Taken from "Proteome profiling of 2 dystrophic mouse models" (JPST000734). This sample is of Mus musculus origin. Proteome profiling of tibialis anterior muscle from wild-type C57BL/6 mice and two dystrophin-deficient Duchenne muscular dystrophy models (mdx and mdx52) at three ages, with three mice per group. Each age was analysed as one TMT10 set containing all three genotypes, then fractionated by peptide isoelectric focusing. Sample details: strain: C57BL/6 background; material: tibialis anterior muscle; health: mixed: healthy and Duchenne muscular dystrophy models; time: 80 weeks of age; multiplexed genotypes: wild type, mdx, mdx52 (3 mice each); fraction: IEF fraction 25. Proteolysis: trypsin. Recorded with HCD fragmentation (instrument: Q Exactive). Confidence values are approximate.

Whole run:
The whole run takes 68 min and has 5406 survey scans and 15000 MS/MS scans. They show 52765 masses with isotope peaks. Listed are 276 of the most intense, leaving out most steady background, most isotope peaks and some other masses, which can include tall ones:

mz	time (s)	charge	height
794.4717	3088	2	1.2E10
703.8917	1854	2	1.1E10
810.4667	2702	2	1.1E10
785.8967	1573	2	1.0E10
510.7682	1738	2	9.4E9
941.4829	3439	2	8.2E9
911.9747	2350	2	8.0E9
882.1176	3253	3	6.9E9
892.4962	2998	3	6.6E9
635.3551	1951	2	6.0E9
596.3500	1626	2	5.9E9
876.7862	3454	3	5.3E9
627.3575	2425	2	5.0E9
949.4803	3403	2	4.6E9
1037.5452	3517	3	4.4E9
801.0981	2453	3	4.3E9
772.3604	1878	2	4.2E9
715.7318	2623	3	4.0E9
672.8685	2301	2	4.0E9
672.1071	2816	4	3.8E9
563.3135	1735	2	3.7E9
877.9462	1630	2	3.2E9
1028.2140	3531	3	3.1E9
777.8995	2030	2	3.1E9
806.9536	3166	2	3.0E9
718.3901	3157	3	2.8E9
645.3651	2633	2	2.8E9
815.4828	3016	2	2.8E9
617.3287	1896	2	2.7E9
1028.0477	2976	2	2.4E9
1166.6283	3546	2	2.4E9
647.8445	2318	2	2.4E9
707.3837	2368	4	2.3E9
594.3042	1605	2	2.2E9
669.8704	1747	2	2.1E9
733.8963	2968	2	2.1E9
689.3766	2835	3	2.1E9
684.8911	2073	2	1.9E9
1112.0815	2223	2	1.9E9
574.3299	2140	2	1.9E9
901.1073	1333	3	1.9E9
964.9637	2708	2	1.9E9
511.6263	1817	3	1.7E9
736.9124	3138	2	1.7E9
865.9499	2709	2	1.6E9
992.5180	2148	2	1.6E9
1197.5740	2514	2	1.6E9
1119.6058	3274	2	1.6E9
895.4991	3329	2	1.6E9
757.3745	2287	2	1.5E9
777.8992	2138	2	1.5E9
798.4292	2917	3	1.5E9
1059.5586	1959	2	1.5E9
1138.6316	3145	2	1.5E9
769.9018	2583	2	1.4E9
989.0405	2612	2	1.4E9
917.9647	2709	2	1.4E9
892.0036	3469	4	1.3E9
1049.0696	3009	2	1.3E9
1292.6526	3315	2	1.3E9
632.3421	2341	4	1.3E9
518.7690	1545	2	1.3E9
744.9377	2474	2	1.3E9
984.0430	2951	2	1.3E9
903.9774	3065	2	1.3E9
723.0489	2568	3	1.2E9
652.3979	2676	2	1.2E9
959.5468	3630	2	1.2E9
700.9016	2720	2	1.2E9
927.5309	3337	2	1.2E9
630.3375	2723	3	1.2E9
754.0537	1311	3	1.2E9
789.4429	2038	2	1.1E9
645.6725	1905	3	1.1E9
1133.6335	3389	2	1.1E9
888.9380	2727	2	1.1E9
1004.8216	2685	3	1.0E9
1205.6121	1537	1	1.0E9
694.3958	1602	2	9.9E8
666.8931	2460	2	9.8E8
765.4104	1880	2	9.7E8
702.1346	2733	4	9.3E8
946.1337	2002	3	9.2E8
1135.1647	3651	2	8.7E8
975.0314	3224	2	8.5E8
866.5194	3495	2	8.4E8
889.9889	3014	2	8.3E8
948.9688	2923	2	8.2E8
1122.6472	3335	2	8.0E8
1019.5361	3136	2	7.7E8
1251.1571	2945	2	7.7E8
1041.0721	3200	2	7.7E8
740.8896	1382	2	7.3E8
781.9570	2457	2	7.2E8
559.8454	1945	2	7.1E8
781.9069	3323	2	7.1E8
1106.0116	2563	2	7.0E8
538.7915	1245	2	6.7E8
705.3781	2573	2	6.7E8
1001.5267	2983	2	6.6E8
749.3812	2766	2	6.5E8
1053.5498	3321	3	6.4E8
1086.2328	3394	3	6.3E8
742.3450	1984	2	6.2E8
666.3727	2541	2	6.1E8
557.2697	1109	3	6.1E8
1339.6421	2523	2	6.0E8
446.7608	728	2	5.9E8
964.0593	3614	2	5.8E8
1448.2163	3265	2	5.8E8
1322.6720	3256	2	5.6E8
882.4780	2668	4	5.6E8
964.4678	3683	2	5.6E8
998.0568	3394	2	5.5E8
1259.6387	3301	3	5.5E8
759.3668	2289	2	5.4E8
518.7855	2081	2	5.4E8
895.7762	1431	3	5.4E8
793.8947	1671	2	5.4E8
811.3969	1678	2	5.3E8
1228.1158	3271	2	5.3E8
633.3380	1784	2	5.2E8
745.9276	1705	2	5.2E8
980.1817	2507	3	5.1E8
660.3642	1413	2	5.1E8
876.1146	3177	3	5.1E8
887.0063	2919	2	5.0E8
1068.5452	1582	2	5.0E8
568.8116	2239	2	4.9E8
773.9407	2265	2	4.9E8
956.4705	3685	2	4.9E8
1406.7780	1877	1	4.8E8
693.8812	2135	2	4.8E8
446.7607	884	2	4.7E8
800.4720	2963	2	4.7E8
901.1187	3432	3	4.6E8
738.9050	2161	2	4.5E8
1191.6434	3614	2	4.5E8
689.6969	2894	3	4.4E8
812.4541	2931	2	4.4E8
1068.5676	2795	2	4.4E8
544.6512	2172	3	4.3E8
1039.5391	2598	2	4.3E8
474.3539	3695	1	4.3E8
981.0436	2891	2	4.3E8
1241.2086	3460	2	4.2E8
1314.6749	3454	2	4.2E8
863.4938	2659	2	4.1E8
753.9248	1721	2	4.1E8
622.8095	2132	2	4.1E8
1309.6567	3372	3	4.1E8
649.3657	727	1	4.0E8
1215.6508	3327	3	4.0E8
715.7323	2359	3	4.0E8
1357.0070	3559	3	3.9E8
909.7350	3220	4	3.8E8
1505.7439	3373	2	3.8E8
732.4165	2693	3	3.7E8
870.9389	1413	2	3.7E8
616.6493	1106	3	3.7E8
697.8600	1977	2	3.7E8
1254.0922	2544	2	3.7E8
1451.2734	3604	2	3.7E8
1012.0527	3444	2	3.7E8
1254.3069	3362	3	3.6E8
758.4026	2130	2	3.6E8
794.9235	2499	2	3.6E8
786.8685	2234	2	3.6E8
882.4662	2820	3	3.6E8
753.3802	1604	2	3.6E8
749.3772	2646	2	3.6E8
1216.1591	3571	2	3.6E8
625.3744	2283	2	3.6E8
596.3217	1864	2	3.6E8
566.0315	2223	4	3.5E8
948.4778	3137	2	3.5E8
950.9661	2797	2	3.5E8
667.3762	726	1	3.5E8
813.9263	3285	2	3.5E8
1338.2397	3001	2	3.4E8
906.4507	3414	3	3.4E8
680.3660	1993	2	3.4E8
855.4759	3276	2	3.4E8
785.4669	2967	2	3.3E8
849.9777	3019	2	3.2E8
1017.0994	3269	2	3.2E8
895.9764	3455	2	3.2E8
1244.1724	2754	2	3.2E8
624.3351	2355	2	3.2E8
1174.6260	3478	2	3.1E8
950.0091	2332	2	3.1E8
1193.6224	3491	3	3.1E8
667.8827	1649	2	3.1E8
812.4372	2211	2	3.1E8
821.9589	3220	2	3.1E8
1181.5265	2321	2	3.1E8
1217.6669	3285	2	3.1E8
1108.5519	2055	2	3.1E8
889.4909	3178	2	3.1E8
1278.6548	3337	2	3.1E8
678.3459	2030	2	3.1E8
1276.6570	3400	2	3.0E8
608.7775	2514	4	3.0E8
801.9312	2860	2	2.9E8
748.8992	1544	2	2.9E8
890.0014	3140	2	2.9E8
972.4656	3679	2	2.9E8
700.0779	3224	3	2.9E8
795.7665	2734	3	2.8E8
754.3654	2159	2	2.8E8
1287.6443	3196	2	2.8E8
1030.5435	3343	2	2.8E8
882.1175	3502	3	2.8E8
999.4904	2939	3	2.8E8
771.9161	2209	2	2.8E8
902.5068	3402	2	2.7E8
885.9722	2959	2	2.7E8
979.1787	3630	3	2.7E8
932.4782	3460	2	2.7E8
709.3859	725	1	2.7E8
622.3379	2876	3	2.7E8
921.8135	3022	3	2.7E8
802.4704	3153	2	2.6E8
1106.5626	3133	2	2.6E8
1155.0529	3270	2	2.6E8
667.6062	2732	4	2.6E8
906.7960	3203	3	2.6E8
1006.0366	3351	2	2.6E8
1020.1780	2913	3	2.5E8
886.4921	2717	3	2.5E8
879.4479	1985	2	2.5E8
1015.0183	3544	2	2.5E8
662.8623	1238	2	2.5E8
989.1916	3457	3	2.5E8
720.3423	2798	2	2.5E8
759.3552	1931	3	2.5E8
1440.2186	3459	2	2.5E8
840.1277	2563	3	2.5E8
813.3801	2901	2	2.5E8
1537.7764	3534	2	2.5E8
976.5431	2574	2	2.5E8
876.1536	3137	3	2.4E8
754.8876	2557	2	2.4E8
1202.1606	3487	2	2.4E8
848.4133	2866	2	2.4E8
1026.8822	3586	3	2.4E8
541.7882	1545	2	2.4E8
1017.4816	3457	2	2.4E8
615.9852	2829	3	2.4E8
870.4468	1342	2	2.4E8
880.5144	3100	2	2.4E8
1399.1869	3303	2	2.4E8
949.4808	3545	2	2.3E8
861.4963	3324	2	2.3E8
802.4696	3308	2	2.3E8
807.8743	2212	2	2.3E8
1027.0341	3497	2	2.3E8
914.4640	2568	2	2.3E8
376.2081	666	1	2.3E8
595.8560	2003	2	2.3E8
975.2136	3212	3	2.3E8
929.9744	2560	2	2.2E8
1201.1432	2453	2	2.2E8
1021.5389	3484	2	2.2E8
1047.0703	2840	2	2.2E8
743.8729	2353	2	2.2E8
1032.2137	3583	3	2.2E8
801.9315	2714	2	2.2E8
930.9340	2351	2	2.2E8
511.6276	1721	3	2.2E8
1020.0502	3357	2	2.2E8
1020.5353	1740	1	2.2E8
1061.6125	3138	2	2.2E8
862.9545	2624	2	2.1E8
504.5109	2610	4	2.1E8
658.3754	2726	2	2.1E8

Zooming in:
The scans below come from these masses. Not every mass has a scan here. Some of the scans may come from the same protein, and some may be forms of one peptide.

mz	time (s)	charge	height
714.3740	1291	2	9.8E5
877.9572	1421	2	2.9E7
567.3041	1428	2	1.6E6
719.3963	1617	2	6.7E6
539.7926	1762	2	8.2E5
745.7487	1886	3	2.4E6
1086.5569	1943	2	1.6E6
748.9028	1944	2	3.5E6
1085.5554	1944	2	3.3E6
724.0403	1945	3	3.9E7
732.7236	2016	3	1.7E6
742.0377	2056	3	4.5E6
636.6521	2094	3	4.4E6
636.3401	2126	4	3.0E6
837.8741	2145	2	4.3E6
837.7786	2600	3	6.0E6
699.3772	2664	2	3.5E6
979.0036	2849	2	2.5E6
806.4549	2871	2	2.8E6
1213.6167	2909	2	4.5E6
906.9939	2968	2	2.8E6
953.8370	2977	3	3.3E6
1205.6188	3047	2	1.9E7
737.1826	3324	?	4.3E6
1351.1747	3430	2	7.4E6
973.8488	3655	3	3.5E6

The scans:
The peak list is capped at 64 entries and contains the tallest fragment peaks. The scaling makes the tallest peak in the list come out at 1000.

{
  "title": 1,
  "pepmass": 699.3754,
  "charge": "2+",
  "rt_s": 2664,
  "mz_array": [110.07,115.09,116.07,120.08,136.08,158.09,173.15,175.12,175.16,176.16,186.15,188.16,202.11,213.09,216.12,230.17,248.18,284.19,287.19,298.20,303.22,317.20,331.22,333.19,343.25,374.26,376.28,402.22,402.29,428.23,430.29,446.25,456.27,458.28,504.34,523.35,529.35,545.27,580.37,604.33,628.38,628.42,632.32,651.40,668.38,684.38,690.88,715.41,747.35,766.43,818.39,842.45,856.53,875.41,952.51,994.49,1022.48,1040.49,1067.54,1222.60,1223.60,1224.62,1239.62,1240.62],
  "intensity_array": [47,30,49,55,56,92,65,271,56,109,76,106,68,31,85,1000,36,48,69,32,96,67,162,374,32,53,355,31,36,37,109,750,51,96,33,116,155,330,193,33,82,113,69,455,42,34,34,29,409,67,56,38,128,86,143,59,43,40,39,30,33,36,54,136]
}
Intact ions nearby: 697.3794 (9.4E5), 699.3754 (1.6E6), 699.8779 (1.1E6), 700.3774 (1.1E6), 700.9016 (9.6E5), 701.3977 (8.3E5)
Suggested sequence: [+229.1629]-TDWDAGFK[+229.1629] - 99%
Fragment assignments: y1 376.28, y2 523.35, y3 580.37, y4 651.40, y5 766.43, y6 952.51, y7 1067.54, b1 331.22, b2 446.25, b3 632.32, b4 747.35, b5 818.39, b6 875.41, b7 1022.48, b2-H2O 428.23, a1 303.22, a3 604.33, a7 994.49, immonium F 120.08, tag ion 230.17

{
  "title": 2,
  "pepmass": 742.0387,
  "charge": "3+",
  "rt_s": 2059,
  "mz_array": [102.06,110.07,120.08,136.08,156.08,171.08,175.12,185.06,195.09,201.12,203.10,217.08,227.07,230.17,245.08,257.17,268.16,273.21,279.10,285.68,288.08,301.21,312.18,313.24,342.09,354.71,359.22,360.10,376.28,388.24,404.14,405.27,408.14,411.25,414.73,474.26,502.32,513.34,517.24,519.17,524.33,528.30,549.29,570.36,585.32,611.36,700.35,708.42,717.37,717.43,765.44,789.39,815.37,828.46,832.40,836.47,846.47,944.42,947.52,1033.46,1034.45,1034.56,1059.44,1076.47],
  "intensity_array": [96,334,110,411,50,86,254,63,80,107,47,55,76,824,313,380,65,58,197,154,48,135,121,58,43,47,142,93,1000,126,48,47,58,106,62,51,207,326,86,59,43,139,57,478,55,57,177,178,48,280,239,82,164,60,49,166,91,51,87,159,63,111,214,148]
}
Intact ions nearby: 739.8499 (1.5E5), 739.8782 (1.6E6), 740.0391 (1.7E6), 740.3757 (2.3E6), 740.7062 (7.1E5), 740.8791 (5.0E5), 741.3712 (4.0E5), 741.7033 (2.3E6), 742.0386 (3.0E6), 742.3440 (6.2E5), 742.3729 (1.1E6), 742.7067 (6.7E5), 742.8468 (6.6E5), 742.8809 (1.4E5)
Suggested sequence: [+229.1629]-ASRGDDEDISTEFGHK[+229.1629] with an M+2 precursor - 90%
Fragment assignments: y1 376.28, y2 513.34, y2++ 257.17, y3 570.36, y3++ 285.68, y4 717.43, y4++ 359.22, y5 846.47, y6 947.52, y6++ 474.26, b1 301.21, b2 388.24, y5-H2O 828.46, y5-H2O++ 414.73, a1 273.21, internal GH 195.09, internal IS 201.12, internal DE-CO 217.08, internal DE-H2O 227.07, internal DE 245.08, internal GDD 288.08, internal DDE-H2O 342.09, internal DDE 360.10, immonium E 102.06, immonium H 110.07, immonium F 120.08, tag ion 230.17

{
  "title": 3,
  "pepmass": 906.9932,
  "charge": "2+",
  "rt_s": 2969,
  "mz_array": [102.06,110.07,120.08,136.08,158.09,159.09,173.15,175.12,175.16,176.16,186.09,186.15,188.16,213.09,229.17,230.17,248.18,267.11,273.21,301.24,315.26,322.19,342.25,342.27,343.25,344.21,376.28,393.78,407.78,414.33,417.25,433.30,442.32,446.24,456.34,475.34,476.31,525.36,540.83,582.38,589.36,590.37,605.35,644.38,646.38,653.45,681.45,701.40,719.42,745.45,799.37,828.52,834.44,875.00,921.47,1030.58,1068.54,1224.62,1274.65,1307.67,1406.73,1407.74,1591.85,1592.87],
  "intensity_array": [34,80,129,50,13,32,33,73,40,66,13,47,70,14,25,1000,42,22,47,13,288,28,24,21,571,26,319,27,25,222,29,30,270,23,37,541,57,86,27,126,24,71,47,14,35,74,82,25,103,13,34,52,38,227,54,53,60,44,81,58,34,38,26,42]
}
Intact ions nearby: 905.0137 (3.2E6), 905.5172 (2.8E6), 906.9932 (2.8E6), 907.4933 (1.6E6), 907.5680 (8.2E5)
Suggested sequence: [+229.1629]-LVM[+15.9949]GVFSDEDVK[+229.1629] - 99%
Fragment assignments: y1 376.28, y2 475.34, y3 590.37, y4 719.42, y5 834.44, y6 921.47, y7 1068.54, y9 1224.62, b1 343.25, b2 442.32, b3 589.36, b4 646.38, b5 745.45, y4-H2O 701.40, y10-CH4SO 1307.67, y11-CH4SO 1406.73, b3-CH4SO 525.36, b4-CH4SO 582.38, b5-CH4SO 681.45, b6-CH4SO 828.52, b8-CH4SO 1030.58, b10-CH4SO 1274.65, a1 315.26, a2 414.33, prec-CH4SO++ 875.00, immonium E 102.06, immonium F 120.08, tag ion 230.17, y11-CH4SO M+1 1407.74

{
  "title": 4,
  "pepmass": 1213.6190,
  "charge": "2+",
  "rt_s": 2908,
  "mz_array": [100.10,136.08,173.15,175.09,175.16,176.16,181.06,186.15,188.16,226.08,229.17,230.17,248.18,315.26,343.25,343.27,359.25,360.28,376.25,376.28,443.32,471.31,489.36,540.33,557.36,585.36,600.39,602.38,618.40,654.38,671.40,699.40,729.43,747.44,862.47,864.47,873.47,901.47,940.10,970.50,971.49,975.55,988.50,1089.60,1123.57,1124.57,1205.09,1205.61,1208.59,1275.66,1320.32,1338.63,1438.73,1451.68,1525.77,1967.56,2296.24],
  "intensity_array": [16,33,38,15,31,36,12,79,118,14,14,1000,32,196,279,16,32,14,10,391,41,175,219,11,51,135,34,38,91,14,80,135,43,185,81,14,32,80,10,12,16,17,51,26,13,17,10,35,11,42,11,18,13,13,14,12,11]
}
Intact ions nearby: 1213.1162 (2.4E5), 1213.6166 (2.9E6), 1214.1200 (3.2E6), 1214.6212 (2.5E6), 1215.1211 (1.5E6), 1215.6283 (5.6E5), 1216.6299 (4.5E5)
Suggested sequence: [+229.1629]-IQNNW[+15.9949]SYGENIDEELK[+229.1629] - 90%
Fragment assignments: y1 376.28, y2 489.36, y3 618.40, y4 747.44, y5 862.47, y6 975.55, y7 1089.60, y9 1275.66, y10 1438.73, b1 343.25, b2 471.31, b3 585.36, b4 699.40, b5 901.47, b6 988.50, b8 1208.59, b10 1451.68, y1-NH3 359.25, y3-H2O 600.39, y4-H2O 729.43, b6-H2O 970.50, b6-NH3 971.49, a1 315.26, a2 443.32, a3 557.36, a4 671.40, a5 873.47, prec-NH3++ 1205.09, immonium Y 136.08, tag ion 230.17

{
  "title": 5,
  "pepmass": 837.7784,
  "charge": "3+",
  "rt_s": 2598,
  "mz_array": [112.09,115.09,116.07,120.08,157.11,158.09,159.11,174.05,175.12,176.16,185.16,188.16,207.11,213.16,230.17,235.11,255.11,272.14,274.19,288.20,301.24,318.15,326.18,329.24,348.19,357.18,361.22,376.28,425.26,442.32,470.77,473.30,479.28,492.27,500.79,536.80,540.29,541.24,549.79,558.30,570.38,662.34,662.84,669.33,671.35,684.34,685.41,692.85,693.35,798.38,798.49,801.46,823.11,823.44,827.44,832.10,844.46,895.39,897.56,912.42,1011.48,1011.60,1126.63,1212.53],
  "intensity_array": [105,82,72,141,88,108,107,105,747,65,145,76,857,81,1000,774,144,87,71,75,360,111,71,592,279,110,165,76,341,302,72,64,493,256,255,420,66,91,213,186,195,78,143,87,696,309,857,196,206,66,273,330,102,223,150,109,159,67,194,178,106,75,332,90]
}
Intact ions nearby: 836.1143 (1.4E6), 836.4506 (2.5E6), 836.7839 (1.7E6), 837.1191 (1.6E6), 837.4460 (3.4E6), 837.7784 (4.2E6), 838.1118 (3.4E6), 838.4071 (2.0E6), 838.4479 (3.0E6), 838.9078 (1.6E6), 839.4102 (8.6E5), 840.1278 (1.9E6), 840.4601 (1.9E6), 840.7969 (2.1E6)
Suggested sequence: [+229.1629]-VLQDLVNDGPDDRPAGTRSVR with an M+2 precursor - 90%
Fragment assignments: y1 175.12, y2 274.19, y3 361.22, b1 329.24, b2 442.32, b3 570.38, b4 685.41, b5 798.49, b6 897.56, b7 1011.60, b8 1126.63, y1-H2O 157.11, y1-NH3 158.09, y15-NH3++ 798.38, a1 301.24, internal LQD 357.18, immonium R-NH3 112.09, tag ion 230.17

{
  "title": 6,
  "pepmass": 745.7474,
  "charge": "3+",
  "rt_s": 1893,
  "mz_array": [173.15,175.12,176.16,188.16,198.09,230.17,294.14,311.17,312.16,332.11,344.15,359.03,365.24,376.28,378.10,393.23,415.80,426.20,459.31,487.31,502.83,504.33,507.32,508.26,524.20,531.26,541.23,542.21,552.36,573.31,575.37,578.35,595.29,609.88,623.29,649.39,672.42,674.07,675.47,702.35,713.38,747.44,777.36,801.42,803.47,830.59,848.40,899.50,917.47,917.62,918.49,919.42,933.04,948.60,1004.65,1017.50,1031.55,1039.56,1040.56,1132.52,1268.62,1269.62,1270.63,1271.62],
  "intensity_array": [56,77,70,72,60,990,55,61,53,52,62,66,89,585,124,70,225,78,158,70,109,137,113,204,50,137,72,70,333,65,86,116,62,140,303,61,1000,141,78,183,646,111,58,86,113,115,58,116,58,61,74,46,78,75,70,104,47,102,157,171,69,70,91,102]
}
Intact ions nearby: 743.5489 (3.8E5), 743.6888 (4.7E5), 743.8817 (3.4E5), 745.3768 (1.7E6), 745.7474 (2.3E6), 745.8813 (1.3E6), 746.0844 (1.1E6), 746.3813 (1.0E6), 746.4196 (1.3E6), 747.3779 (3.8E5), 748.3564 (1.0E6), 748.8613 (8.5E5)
Suggested sequence: [+229.1629]-DK[+100.0160]EVTDDVSSPK[+229.1629]K[+229.1629] - 90%
Fragment assignments: y1 376.28, y3 830.59, y3++ 415.80, y4 917.62, y4++ 459.31, y5 1004.65, y5++ 502.83, y6++ 552.36, y7++ 609.88, b2 573.31, b3 702.35, b4 801.42, b6 1017.50, b7 1132.52, internal TDD 332.11, tag ion 230.17

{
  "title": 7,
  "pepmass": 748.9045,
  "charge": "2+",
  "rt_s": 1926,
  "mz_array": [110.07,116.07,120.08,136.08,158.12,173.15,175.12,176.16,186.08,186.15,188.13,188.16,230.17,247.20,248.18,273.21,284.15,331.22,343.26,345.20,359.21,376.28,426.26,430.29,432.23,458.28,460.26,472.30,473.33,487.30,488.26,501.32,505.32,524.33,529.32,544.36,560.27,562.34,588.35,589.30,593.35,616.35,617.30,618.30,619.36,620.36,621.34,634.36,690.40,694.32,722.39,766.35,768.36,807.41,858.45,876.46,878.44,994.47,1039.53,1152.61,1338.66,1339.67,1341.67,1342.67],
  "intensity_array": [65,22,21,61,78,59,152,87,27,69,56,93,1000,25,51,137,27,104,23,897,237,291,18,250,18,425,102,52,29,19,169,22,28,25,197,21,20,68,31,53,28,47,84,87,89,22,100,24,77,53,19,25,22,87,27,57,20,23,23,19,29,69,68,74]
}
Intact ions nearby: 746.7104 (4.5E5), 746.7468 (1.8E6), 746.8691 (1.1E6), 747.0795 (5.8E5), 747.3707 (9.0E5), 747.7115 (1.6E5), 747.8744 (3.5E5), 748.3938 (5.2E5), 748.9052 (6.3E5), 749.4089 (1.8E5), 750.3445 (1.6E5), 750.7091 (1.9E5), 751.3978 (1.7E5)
Suggested sequence: [+229.1629]-DLYEGAGGEK[+229.1629] - 99%
Fragment assignments: y1 376.28, y2 505.32, y3 562.34, y4 619.36, y5 690.40, y7 876.46, y8 1039.53, y9 1152.61, b1 345.20, b2 458.28, b3 621.34, b5 807.41, b6 878.44, y2-H2O 487.30, y7-H2O 858.45, a2 430.29, a3 593.35, immonium Y 136.08, tag ion 230.17

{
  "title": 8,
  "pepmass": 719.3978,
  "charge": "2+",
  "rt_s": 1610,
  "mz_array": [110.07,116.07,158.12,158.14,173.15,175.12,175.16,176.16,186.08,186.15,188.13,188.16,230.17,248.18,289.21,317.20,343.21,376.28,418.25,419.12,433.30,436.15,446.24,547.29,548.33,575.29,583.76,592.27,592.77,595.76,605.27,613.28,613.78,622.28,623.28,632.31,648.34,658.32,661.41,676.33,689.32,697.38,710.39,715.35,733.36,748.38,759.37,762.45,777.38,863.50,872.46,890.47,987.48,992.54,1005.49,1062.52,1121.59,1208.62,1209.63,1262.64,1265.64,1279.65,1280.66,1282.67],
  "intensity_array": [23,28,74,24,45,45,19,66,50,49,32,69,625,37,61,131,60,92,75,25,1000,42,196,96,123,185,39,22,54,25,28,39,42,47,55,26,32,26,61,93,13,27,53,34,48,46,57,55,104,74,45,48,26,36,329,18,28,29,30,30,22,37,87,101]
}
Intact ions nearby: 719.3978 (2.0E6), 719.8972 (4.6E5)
Suggested sequence: [+229.1629]-SEETTIDGK[+229.1629] - 99%
Fragment assignments: y1 376.28, y2 433.30, y3 548.33, y4 661.41, y5 762.45, y6 863.50, y7 992.54, y8 1121.59, b1 317.20, b2 446.24, b3 575.29, b4 676.33, b5 777.38, b6 890.47, b7 1005.49, b8 1062.52, b4-H2O 658.32, b5-H2O 759.37, b6-H2O 872.46, b7-H2O 987.48, a1 289.21, a2 418.25, a3 547.29, a4 648.34, prec-H2O++ 710.39, tag ion 230.17

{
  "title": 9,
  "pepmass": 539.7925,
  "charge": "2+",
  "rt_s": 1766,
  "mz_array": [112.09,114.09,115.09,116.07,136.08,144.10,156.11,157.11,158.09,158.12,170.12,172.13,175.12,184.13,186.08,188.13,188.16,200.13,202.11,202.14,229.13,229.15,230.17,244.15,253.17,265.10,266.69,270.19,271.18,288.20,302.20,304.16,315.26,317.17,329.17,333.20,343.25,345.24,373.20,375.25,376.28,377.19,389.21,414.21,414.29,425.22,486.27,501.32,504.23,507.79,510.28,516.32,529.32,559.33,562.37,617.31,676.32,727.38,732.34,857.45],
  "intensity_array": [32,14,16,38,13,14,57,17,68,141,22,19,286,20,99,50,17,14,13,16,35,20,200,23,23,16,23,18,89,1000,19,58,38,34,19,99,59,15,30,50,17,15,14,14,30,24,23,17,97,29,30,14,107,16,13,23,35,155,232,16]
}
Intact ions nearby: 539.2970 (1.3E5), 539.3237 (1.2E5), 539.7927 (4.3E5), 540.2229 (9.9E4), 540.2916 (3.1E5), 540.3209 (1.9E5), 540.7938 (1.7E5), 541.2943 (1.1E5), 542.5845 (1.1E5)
Suggested sequence: [+229.1629]-LADM[+15.9949]DLR - 95%
Fragment assignments: y1 175.12, y2 288.20, b1 343.25, b2 414.29, b3 529.32, y1-H2O 157.11, y1-NH3 158.09, y2-H2O 270.19, y2-NH3 271.18, y4-CH4SO 486.27, b5-CH4SO 727.38, a1 315.26, a3 501.32, prec-CH4SO++ 507.79, immonium R-NH3 112.09, tag ion 230.17

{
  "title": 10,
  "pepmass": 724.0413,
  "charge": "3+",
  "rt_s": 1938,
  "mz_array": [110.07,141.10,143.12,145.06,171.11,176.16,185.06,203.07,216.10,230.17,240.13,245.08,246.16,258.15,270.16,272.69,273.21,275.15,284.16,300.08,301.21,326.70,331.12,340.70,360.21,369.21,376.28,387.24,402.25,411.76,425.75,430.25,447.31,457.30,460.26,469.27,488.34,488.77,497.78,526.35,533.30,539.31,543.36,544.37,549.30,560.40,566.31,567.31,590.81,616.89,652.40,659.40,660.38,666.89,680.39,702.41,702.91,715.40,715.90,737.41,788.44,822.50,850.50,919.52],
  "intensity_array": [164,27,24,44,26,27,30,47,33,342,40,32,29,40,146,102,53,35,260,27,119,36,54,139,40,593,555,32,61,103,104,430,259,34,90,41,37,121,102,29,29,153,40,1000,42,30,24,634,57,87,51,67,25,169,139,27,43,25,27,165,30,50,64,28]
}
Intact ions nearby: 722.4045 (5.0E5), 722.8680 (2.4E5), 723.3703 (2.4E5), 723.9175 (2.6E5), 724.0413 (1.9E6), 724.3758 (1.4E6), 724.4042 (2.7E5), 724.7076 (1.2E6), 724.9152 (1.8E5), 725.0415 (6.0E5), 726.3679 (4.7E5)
Suggested sequence: [+229.1629]-AEHLGLSGADSDEDPAK[+229.1629] - 99%
Fragment assignments: y1 376.28, y2 447.31, y3 544.37, y3++ 272.69, y4 659.40, y5 788.44, b1 301.21, b2 430.25, b3 567.31, b3++ 284.16, b4 680.39, b4++ 340.70, b5 737.41, b5++ 369.21, b6 850.50, b6++ 425.75, b7++ 469.27, b8++ 497.78, b9++ 533.30, b10++ 590.81, y3-H2O 526.35, b3-H2O 549.30, b3-H2O++ 275.15, b5-H2O++ 360.21, b7-H2O 919.52, b7-H2O++ 460.26, b8-H2O++ 488.77, a1 273.21, a2 402.25, a3 539.31, a4 652.40, a6 822.50, internal LG-CO 143.12, internal SG 145.06, internal LG 171.11, internal DS-H2O 185.06, internal DS 203.07, internal SGA 216.10, internal GLS-H2O 240.13, internal DE 245.08, internal GLS 258.15, internal SGAD 331.12, immonium H 110.07, tag ion 230.17

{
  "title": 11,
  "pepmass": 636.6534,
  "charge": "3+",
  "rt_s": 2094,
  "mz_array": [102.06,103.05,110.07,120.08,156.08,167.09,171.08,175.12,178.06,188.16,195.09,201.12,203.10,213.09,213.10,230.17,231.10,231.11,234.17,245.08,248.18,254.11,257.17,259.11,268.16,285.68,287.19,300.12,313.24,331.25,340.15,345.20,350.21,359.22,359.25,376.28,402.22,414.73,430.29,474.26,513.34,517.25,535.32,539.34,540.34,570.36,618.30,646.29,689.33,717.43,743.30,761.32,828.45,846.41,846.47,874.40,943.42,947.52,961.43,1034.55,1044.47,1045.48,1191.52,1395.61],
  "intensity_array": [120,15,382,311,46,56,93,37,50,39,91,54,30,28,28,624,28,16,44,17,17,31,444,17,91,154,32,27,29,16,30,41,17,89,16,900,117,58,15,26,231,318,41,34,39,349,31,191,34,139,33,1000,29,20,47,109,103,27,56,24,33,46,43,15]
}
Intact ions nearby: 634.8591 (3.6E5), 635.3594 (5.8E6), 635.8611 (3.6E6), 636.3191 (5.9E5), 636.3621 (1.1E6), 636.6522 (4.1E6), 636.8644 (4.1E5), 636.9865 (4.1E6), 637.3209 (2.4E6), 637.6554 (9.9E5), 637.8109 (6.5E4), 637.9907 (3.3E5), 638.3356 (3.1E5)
Suggested sequence: [+229.1629]-GDDEDISTEFGHK[+229.1629] - 99%
Fragment assignments: y1 376.28, y2 513.34, y2++ 257.17, y3 570.36, y3++ 285.68, y4 717.43, y4++ 359.22, y5 846.47, y6 947.52, y6++ 474.26, y7 1034.55, b1 287.19, b2 402.22, b3 517.25, b4 646.29, b5 761.32, b6 874.40, b7 961.43, b9 1191.52, b11 1395.61, y1-NH3 359.25, y5-H2O 828.45, y5-H2O++ 414.73, b5-H2O 743.30, b7-H2O 943.42, b8-H2O 1044.47, a4 618.30, a6 846.41, internal GH-CO 167.09, internal GH 195.09, internal IS 201.12, internal TE-CO 203.10, internal TE-H2O 213.09, internal TE 231.10, internal DE 245.08, immonium E 102.06, immonium H 110.07, immonium F 120.08, tag ion 230.17

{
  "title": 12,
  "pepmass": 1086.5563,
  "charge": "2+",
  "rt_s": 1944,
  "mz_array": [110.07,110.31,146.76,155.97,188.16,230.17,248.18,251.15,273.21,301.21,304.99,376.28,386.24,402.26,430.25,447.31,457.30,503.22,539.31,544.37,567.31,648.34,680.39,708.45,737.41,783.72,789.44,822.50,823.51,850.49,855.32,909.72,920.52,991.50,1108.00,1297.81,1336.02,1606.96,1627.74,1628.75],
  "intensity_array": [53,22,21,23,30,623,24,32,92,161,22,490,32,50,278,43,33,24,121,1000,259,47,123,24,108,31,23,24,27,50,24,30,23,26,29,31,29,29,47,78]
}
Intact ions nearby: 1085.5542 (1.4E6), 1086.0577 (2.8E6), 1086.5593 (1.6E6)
Suggested sequence: [+229.1629]-AEHLGLSGADSDEDPAK[+229.1629] with an M+2 precursor - 99%
Fragment assignments: y1 376.28, y2 447.31, y3 544.37, b1 301.21, b2 430.25, b3 567.31, b4 680.39, b5 737.41, b6 850.49, a1 273.21, a2 402.26, a3 539.31, a6 822.50, internal HL 251.15, immonium H 110.07, tag ion 230.17, a6 M+1 823.51

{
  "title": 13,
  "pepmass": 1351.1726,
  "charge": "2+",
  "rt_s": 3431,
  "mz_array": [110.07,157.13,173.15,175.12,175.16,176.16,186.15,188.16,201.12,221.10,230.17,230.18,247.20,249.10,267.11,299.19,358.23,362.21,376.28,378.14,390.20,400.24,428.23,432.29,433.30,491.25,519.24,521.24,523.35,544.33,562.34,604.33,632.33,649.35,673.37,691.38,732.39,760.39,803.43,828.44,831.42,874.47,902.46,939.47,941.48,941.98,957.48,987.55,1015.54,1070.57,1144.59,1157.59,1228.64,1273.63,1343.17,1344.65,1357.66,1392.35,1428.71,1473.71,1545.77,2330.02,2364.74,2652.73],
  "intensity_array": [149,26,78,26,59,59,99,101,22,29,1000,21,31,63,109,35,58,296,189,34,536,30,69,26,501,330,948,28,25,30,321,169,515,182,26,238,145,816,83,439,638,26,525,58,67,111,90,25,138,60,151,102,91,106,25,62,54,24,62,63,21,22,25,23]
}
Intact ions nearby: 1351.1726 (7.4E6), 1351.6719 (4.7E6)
Suggested sequence: [+229.1629]-C[+57.0215]ELQAALEEAEASLEHEEGK[+229.1629] - 50%; or [+229.1629]-C[+57.0215]EIQAALEEAEASLEHEEGK[+229.1629] - 50%
These differ only by I and L, which have the same mass.
Fragment assignments (best match): y1 376.28, y2 433.30, y3 562.34, y4 691.38, y5 828.44, y6 957.48, y7 1070.57, y8 1157.59, y9 1228.64, y11 1428.71, b1 390.20, b2 519.24, b3 632.33, b4 760.39, b5 831.42, b6 902.46, b7 1015.54, b8 1144.59, b9 1273.63, b11 1473.71, y3-H2O 544.33, y4-H2O 673.37, y6-H2O 939.47, a1 362.21, a2 491.25, a3 604.33, a4 732.39, a5 803.43, a6 874.47, a7 987.55, internal SL 201.12, internal EH-H2O 249.10, internal EH 267.11, immonium H 110.07, tag ion 230.17

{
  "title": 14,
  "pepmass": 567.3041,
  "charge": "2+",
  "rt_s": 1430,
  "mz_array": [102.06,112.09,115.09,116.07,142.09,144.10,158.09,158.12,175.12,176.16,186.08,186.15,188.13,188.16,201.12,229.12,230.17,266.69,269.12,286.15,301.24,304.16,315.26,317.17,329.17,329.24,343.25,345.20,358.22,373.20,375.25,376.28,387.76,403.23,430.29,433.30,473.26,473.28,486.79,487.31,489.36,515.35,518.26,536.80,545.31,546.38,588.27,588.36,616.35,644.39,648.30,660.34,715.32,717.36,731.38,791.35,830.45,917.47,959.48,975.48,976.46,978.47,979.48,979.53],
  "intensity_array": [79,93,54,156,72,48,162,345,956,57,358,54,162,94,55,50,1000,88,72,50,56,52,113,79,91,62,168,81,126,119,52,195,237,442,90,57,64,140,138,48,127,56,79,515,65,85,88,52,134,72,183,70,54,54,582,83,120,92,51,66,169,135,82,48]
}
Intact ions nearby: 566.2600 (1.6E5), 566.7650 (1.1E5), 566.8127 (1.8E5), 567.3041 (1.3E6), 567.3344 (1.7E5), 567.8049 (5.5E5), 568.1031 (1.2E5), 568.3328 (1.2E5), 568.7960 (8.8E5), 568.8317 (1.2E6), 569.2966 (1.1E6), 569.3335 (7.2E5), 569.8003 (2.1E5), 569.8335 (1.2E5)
Suggested sequence: [+229.1629]-LSGQ[+0.9840]DVER - 99%
Fragment assignments: y1 175.12, y2 304.16, y3 403.23, y4 518.26, y7 791.35, b1 343.25, b2 430.29, b3 487.31, b4 616.35, b5 731.38, b6 830.45, b7 959.48, y1-NH3 158.09, y2-H2O 286.15, a1 315.26, a4 588.36, immonium E 102.06, immonium R-NH3 112.09, tag ion 230.17

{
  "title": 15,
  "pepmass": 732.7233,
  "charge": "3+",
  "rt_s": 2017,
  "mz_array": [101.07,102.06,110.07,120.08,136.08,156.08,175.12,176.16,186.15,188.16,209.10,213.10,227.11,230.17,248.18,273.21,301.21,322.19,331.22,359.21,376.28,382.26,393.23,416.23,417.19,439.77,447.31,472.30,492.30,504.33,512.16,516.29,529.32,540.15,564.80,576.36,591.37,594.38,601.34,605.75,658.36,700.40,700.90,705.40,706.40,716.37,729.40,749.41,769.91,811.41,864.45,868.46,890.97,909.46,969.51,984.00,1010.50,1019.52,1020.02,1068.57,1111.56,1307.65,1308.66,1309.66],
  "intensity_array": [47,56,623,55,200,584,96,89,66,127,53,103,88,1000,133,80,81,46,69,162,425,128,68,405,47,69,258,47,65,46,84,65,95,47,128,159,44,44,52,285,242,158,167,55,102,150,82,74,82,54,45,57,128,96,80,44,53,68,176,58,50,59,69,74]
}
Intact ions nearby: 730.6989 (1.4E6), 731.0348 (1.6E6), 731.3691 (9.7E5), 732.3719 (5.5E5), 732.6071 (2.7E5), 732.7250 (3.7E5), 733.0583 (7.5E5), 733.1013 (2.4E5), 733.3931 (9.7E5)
Suggested sequence: [+229.1629]-ADLEAQRDVTYEEAK[+229.1629] - 99%
Fragment assignments: y1 376.28, y2 447.31, y3 576.36, y4 705.40, y5 868.46, y6 969.51, y7 1068.57, y11++ 769.91, y13++ 890.97, b1 301.21, b2 416.23, b3 529.32, b4 658.36, b5 729.40, b8++ 564.80, b8-NH3 1111.56, a1 273.21, immonium Q 101.07, immonium E 102.06, immonium Y 136.08, tag ion 230.17

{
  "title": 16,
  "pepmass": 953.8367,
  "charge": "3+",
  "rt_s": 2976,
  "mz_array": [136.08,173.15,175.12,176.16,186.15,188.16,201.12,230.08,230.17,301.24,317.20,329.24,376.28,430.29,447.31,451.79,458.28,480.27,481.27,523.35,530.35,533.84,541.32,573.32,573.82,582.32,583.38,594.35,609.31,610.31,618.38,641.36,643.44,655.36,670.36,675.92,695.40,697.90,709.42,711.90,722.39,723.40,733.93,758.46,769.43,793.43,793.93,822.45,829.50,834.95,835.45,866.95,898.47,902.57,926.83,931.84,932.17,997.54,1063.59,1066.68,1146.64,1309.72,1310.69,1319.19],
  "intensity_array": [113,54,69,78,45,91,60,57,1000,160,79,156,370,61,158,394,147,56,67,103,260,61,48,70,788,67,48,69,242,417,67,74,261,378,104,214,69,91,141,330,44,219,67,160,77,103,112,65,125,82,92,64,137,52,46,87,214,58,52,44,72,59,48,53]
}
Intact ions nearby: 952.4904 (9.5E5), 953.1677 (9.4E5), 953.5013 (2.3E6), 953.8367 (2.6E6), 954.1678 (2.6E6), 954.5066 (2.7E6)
Suggested sequence: [+229.1629]-SK[+229.1629]LDEDYLYM[+15.9949]AYADIM[+15.9949]AK[+229.1629] - 90%
Fragment assignments: y1 376.28, y2 447.31, y3 594.35, y5 822.45, b1 317.20, b4 902.57, b4++ 451.79, b6 1146.64, b6++ 573.82, b7++ 655.36, b8++ 711.90, b9++ 793.43, b10++ 866.95, y2-NH3 430.29, y3-CH4SO 530.35, y4-CH4SO 643.44, y5-CH4SO 758.46, y6-CH4SO 829.50, immonium Y 136.08, tag ion 230.17, b9++ M+1 793.93

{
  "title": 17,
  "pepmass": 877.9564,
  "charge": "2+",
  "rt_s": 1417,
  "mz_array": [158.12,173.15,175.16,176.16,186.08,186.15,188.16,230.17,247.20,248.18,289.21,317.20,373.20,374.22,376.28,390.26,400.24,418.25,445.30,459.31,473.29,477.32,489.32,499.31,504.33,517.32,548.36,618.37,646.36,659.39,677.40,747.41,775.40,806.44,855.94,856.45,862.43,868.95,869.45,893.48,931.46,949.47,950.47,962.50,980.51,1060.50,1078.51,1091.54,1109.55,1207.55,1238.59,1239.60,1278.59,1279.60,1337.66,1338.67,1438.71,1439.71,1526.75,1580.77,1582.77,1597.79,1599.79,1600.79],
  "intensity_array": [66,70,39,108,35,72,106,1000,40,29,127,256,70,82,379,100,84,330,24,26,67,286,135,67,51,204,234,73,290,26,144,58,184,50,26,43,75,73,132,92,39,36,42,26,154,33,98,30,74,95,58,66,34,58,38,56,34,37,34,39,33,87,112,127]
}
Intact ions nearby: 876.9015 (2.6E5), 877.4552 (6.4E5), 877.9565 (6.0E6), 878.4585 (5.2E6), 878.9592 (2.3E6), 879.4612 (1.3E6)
Suggested sequence: [+229.1629]-STVEESSEEATK[+229.1629] - 99%
Fragment assignments: y1 376.28, y2 477.32, y3 548.36, y4 677.40, y5 806.44, y6 893.48, y7 980.51, y8 1109.55, y9 1238.59, y10 1337.66, y11 1438.71, b1 317.20, b2 418.25, b3 517.32, b4 646.36, b5 775.40, b6 862.43, b7 949.47, b8 1078.51, b9 1207.55, b10 1278.59, y2-H2O 459.31, y4-H2O 659.39, y7-H2O 962.50, y8-H2O 1091.54, b2-H2O 400.24, b3-H2O 499.31, b7-H2O 931.46, b8-H2O 1060.50, a1 289.21, a2 390.26, a3 489.32, a4 618.37, a5 747.41, prec-H2O++ 868.95, prec-NH3++ 869.45, tag ion 230.17, b7 M+1 950.47, y9 M+1 1239.60, y10 M+1 1338.67, y11 M+1 1439.71

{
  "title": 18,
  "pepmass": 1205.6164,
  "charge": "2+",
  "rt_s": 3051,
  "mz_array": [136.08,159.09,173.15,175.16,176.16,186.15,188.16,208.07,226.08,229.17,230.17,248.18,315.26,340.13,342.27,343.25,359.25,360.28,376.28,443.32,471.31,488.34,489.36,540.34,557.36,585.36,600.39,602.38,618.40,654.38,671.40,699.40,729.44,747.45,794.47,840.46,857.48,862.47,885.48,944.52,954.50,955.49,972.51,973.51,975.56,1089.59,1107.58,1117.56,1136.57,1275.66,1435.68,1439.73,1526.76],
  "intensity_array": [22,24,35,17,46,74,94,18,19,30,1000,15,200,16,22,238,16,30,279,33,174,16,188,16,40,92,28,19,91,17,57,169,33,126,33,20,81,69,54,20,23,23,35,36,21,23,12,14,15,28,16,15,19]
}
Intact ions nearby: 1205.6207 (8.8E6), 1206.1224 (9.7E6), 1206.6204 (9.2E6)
Relative to scan 4, the neutral mass is about 16.01 Da lighter. The peaks in common include scan 4's y1, y2, y3, y4, y5, y6, y7 and y9. Shifted by that mass: scan 4's b5 to 885.48, b6 to 972.51, b10 to 1435.68.
Suggested sequence: [+229.1629]-IQNNWSYGENIDEELK[+229.1629] - 99%
Fragment assignments: y1 376.28, y2 489.36, y3 618.40, y4 747.45, y5 862.47, y6 975.56, y7 1089.59, y9 1275.66, b1 343.25, b2 471.31, b3 585.36, b4 699.40, b5 885.48, b6 972.51, b10 1435.68, y1-NH3 359.25, y3-H2O 600.39, y4-H2O 729.44, b6-H2O 954.50, b6-NH3 955.49, b7-H2O 1117.56, a1 315.26, a2 443.32, a3 557.36, a4 671.40, a5 857.48, a6 944.52, immonium Y 136.08, immonium W 159.09, tag ion 230.17, b6 M+1 973.51

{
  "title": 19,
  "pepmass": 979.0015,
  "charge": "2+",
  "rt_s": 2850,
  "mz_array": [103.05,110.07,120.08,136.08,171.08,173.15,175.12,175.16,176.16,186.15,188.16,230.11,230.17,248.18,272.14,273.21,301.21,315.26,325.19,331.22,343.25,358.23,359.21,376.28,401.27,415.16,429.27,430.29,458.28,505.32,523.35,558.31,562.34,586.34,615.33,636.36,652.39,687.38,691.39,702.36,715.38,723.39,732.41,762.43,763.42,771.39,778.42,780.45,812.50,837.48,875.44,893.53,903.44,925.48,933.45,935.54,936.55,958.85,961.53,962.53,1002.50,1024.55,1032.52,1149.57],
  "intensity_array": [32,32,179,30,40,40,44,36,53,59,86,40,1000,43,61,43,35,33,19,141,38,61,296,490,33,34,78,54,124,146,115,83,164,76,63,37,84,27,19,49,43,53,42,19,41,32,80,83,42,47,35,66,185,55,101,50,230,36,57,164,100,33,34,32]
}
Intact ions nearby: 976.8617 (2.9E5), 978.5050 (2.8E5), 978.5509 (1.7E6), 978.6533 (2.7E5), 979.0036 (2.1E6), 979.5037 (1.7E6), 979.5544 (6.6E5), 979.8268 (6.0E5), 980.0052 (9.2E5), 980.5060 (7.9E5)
Suggested sequence: [+229.1629]-EVQEW[+31.9898]VFSEGEK[+229.1629] - 90%
Fragment assignments: y1 376.28, y2 505.32, y3 562.34, y4 691.39, y5 778.42, y6 925.48, y7 1024.55, b1 359.21, b2 458.28, b3 586.34, b4 715.38, b5 933.45, b6 1032.52, a1 331.22, a2 430.29, a4 687.38, immonium F 120.08, tag ion 230.17

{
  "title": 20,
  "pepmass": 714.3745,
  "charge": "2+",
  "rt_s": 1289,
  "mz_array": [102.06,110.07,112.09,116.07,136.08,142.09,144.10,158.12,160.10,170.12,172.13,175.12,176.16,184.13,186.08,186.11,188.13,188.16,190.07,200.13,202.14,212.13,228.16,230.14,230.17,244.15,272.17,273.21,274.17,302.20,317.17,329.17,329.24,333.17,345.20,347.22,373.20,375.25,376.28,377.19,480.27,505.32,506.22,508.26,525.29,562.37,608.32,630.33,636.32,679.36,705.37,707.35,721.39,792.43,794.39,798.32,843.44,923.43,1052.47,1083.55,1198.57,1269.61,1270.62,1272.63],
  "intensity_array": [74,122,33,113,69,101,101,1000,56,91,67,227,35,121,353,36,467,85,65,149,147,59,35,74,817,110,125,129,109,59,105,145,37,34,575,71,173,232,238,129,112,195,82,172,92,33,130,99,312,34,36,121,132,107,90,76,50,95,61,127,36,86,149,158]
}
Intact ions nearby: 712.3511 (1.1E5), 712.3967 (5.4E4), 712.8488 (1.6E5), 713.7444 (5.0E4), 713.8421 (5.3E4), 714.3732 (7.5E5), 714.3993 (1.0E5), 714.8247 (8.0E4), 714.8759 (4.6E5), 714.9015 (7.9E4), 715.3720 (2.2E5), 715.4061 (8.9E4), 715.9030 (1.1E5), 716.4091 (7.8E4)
Suggested sequence: [+229.1629]-DYQASEEK[+229.1629] - 99%
Fragment assignments: y1 376.28, y2 505.32, y4 721.39, y5 792.43, y7 1083.55, b1 345.20, b2 508.26, b3 636.32, b4 707.35, b5 794.39, b6 923.43, b7 1052.47, a2 480.27, a3 608.32, a4 679.36, prec-H2O++ 705.37, immonium E 102.06, immonium Y 136.08, tag ion 230.17

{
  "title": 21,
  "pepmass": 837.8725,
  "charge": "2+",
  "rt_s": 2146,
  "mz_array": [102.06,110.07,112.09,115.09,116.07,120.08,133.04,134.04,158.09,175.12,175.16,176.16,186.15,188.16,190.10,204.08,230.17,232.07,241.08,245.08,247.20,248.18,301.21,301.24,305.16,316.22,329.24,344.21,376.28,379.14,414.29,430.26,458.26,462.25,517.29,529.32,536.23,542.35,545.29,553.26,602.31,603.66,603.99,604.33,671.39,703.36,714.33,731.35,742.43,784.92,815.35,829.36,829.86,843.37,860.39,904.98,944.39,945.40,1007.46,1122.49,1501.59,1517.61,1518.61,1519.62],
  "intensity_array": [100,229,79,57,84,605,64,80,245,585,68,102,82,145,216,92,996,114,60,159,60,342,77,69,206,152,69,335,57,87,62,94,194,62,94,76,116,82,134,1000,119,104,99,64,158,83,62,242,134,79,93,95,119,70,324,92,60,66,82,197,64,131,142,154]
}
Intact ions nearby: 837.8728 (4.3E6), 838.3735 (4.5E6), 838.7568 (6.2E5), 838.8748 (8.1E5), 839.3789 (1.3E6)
Suggested sequence: [+229.1629]-NNSGEEFDC[+57.0215]AFR - 99%
Fragment assignments: y1 175.12, y4 553.26, y6 815.35, y7 944.39, b1 344.21, b2 458.26, b3 545.29, b4 602.31, b5 731.35, b6 860.39, b7 1007.46, b8 1122.49, y1-NH3 158.09, y2-NH3 305.16, y4-NH3 536.23, b5-NH3 714.33, b6-NH3 843.37, a1 316.22, a2 430.26, a3 517.29, a5 703.36, prec-NH3++ 829.36, internal C[+57.0215]A-CO 204.08, internal C[+57.0215]A 232.07, internal C[+57.0215]AF 379.14, immonium E 102.06, immonium R-NH3 112.09, immonium F 120.08, immonium C(cam) 133.04, tag ion 230.17, prec-NH3++ M+1 829.86, y7 M+1 945.40

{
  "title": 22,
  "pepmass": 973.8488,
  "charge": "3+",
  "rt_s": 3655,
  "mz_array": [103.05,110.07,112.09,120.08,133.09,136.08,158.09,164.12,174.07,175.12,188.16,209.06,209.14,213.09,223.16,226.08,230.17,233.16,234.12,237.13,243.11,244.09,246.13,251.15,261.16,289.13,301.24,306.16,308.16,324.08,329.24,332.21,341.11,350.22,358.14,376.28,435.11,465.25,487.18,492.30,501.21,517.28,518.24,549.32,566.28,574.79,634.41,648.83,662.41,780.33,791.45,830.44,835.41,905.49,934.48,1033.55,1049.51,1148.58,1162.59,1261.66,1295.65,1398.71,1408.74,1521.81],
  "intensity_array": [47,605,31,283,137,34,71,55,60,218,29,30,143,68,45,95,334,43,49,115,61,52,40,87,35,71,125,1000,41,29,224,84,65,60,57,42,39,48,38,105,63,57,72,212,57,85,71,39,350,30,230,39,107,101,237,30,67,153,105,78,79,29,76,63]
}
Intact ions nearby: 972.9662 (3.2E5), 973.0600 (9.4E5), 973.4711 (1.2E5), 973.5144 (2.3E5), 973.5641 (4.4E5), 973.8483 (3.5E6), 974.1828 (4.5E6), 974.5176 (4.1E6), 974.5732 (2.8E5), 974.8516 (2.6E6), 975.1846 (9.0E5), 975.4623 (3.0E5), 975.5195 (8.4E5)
Suggested sequence: [+229.1629]-VYGIENQDFLLHVLDVGFLPDMR - 99%
Fragment assignments: y1 175.12, y2 306.16, y4 518.24, y7 835.41, y8 934.48, y9 1049.51, y10 1162.59, y11 1261.66, y12 1398.71, b1 329.24, b2 492.30, b3 549.32, b4 662.41, b5 791.45, b6 905.49, b7 1033.55, b8 1148.58, b9 1295.65, b10 1408.74, b11 1521.81, y1-NH3 158.09, y2-NH3 289.13, y4-NH3 501.21, a1 301.24, a4 634.41, internal HV-CO 209.14, internal PD 213.09, internal LH-CO 223.16, internal EN-H2O 226.08, internal FL-CO 233.16, internal HV 237.13, internal NQ 243.11, internal EN 244.09, internal LH 251.15, internal FL 261.16, internal LHV 350.22, internal NQD 358.14, internal HVLD 465.25, internal ENQD 487.18, immonium H 110.07, immonium R-NH3 112.09, immonium F 120.08, immonium Y 136.08, tag ion 230.17

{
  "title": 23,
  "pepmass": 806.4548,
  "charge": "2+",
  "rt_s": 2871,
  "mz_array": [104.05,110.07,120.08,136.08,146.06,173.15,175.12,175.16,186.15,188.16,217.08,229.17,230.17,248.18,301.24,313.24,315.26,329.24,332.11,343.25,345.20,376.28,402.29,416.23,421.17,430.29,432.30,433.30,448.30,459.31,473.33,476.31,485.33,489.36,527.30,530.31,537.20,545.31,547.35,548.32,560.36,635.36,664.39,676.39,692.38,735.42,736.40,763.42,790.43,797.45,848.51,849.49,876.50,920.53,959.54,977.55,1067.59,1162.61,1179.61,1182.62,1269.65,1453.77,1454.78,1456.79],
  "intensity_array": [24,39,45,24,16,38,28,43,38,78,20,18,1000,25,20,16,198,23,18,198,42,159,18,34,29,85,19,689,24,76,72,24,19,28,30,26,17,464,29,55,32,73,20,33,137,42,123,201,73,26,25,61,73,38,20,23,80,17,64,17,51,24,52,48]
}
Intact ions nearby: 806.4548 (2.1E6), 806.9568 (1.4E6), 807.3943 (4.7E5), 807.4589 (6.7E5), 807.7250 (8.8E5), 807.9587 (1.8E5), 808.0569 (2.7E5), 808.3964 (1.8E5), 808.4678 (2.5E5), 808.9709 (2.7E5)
Suggested sequence: [+229.1629]-ISDFAITSDGK[+229.1629] - 99%
Fragment assignments: y1 376.28, y2 433.30, y3 548.32, y4 635.36, y5 736.40, y6 849.49, y7 920.53, y8 1067.59, y9 1182.62, y10 1269.65, b1 343.25, b2 430.29, b3 545.31, b4 692.38, b5 763.42, b6 876.50, b7 977.55, b9 1179.61, y3-H2O 530.31, b3-H2O 527.30, b7-H2O 959.54, a1 315.26, a2 402.29, a4 664.39, a5 735.42, a6 848.51, prec-H2O++ 797.45, internal SDFA 421.17, immonium F 120.08, tag ion 230.17

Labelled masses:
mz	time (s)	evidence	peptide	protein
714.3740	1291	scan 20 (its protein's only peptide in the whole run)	[+229.1629]-DYQASEEK[+229.1629]	Fbxl18 (rests on one peptide)
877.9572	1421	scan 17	[+229.1629]-STVEESSEEATK[+229.1629]	Cmya5
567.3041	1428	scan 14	[+229.1629]-LSGQ[+0.9840]DVER	Ogdh
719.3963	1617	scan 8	[+229.1629]-SEETTIDGK[+229.1629]	Trdn
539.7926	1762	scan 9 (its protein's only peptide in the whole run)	[+229.1629]-LADM[+15.9949]DLR	Traf3 (rests on one peptide)
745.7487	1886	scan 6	[+229.1629]-DK[+100.0160]EVTDDVSSPK[+229.1629]K[+229.1629]	Trdn
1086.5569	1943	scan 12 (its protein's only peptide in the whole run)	[+229.1629]-AEHLGLSGADSDEDPAK[+229.1629] with an M+2 precursor	Cobl (rests on one peptide)
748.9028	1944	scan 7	[+229.1629]-DLYEGAGGEK[+229.1629]	Cmya5
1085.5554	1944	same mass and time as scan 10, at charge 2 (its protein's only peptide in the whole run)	[+229.1629]-AEHLGLSGADSDEDPAK[+229.1629]	Cobl (rests on one peptide)
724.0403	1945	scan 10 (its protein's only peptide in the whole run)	[+229.1629]-AEHLGLSGADSDEDPAK[+229.1629]	Cobl (rests on one peptide)
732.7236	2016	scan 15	[+229.1629]-ADLEAQRDVTYEEAK[+229.1629]	Rab14
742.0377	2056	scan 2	[+229.1629]-ASRGDDEDISTEFGHK[+229.1629] with an M+2 precursor	Hrc
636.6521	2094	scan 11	[+229.1629]-GDDEDISTEFGHK[+229.1629]	Hrc
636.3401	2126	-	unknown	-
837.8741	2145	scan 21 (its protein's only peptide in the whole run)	[+229.1629]-NNSGEEFDC[+57.0215]AFR	Nsun2 (rests on one peptide)
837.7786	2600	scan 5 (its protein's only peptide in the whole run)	[+229.1629]-VLQDLVNDGPDDRPAGTRSVR with an M+2 precursor	Pdlim3 (rests on one peptide)
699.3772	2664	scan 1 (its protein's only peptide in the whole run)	[+229.1629]-TDWDAGFK[+229.1629]	Ncbp2 (rests on one peptide)
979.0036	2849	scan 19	[+229.1629]-EVQEW[+31.9898]VFSEGEK[+229.1629]	Cmya5
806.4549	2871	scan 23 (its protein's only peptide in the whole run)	[+229.1629]-ISDFAITSDGK[+229.1629]	Itih1 (rests on one peptide)
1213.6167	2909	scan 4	[+229.1629]-IQNNW[+15.9949]SYGENIDEELK[+229.1629]	Ryr1
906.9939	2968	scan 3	[+229.1629]-LVM[+15.9949]GVFSDEDVK[+229.1629]	Ryr1
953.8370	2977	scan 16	[+229.1629]-SK[+229.1629]LDEDYLYM[+15.9949]AYADIM[+15.9949]AK[+229.1629]	Ryr1
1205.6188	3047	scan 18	[+229.1629]-IQNNWSYGENIDEELK[+229.1629]	Ryr1
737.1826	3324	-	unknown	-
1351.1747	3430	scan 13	[+229.1629]-C[+57.0215]ELQAALEEAEASLEHEEGK[+229.1629] (I or L uncertain)	Myh2 (or a close relative)
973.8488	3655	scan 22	[+229.1629]-VYGIENQDFLLHVLDVGFLPDMR	Ryr1

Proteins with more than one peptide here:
- Scans 2 and 11: 2 peptides of Histidine rich calcium binding protein (Hrc, G5E8J6). These scans cover residues 465-480 of its 738 residues.
- Scans 3, 4, 16, 18 and 22: 4 peptides of Ryanodine receptor 1 (Ryr1, E9PZQ0). These scans cover residues 1851-1862, 2510-2532, 2772-2787 and 3715-3732 of its 5035 residues.
- Scans 6 and 8: 2 peptides of Triadin (Trdn, E9Q9K5). These scans cover residues 335-343 and 633-645 of its 693 residues.
- Scans 7, 17 and 19: 3 peptides of Cardiomyopathy-associated protein 5 (Cmya5, E9QLJ0). These scans cover residues 2260-2271, 2688-2699 and 2810-2819 of its 3676 residues.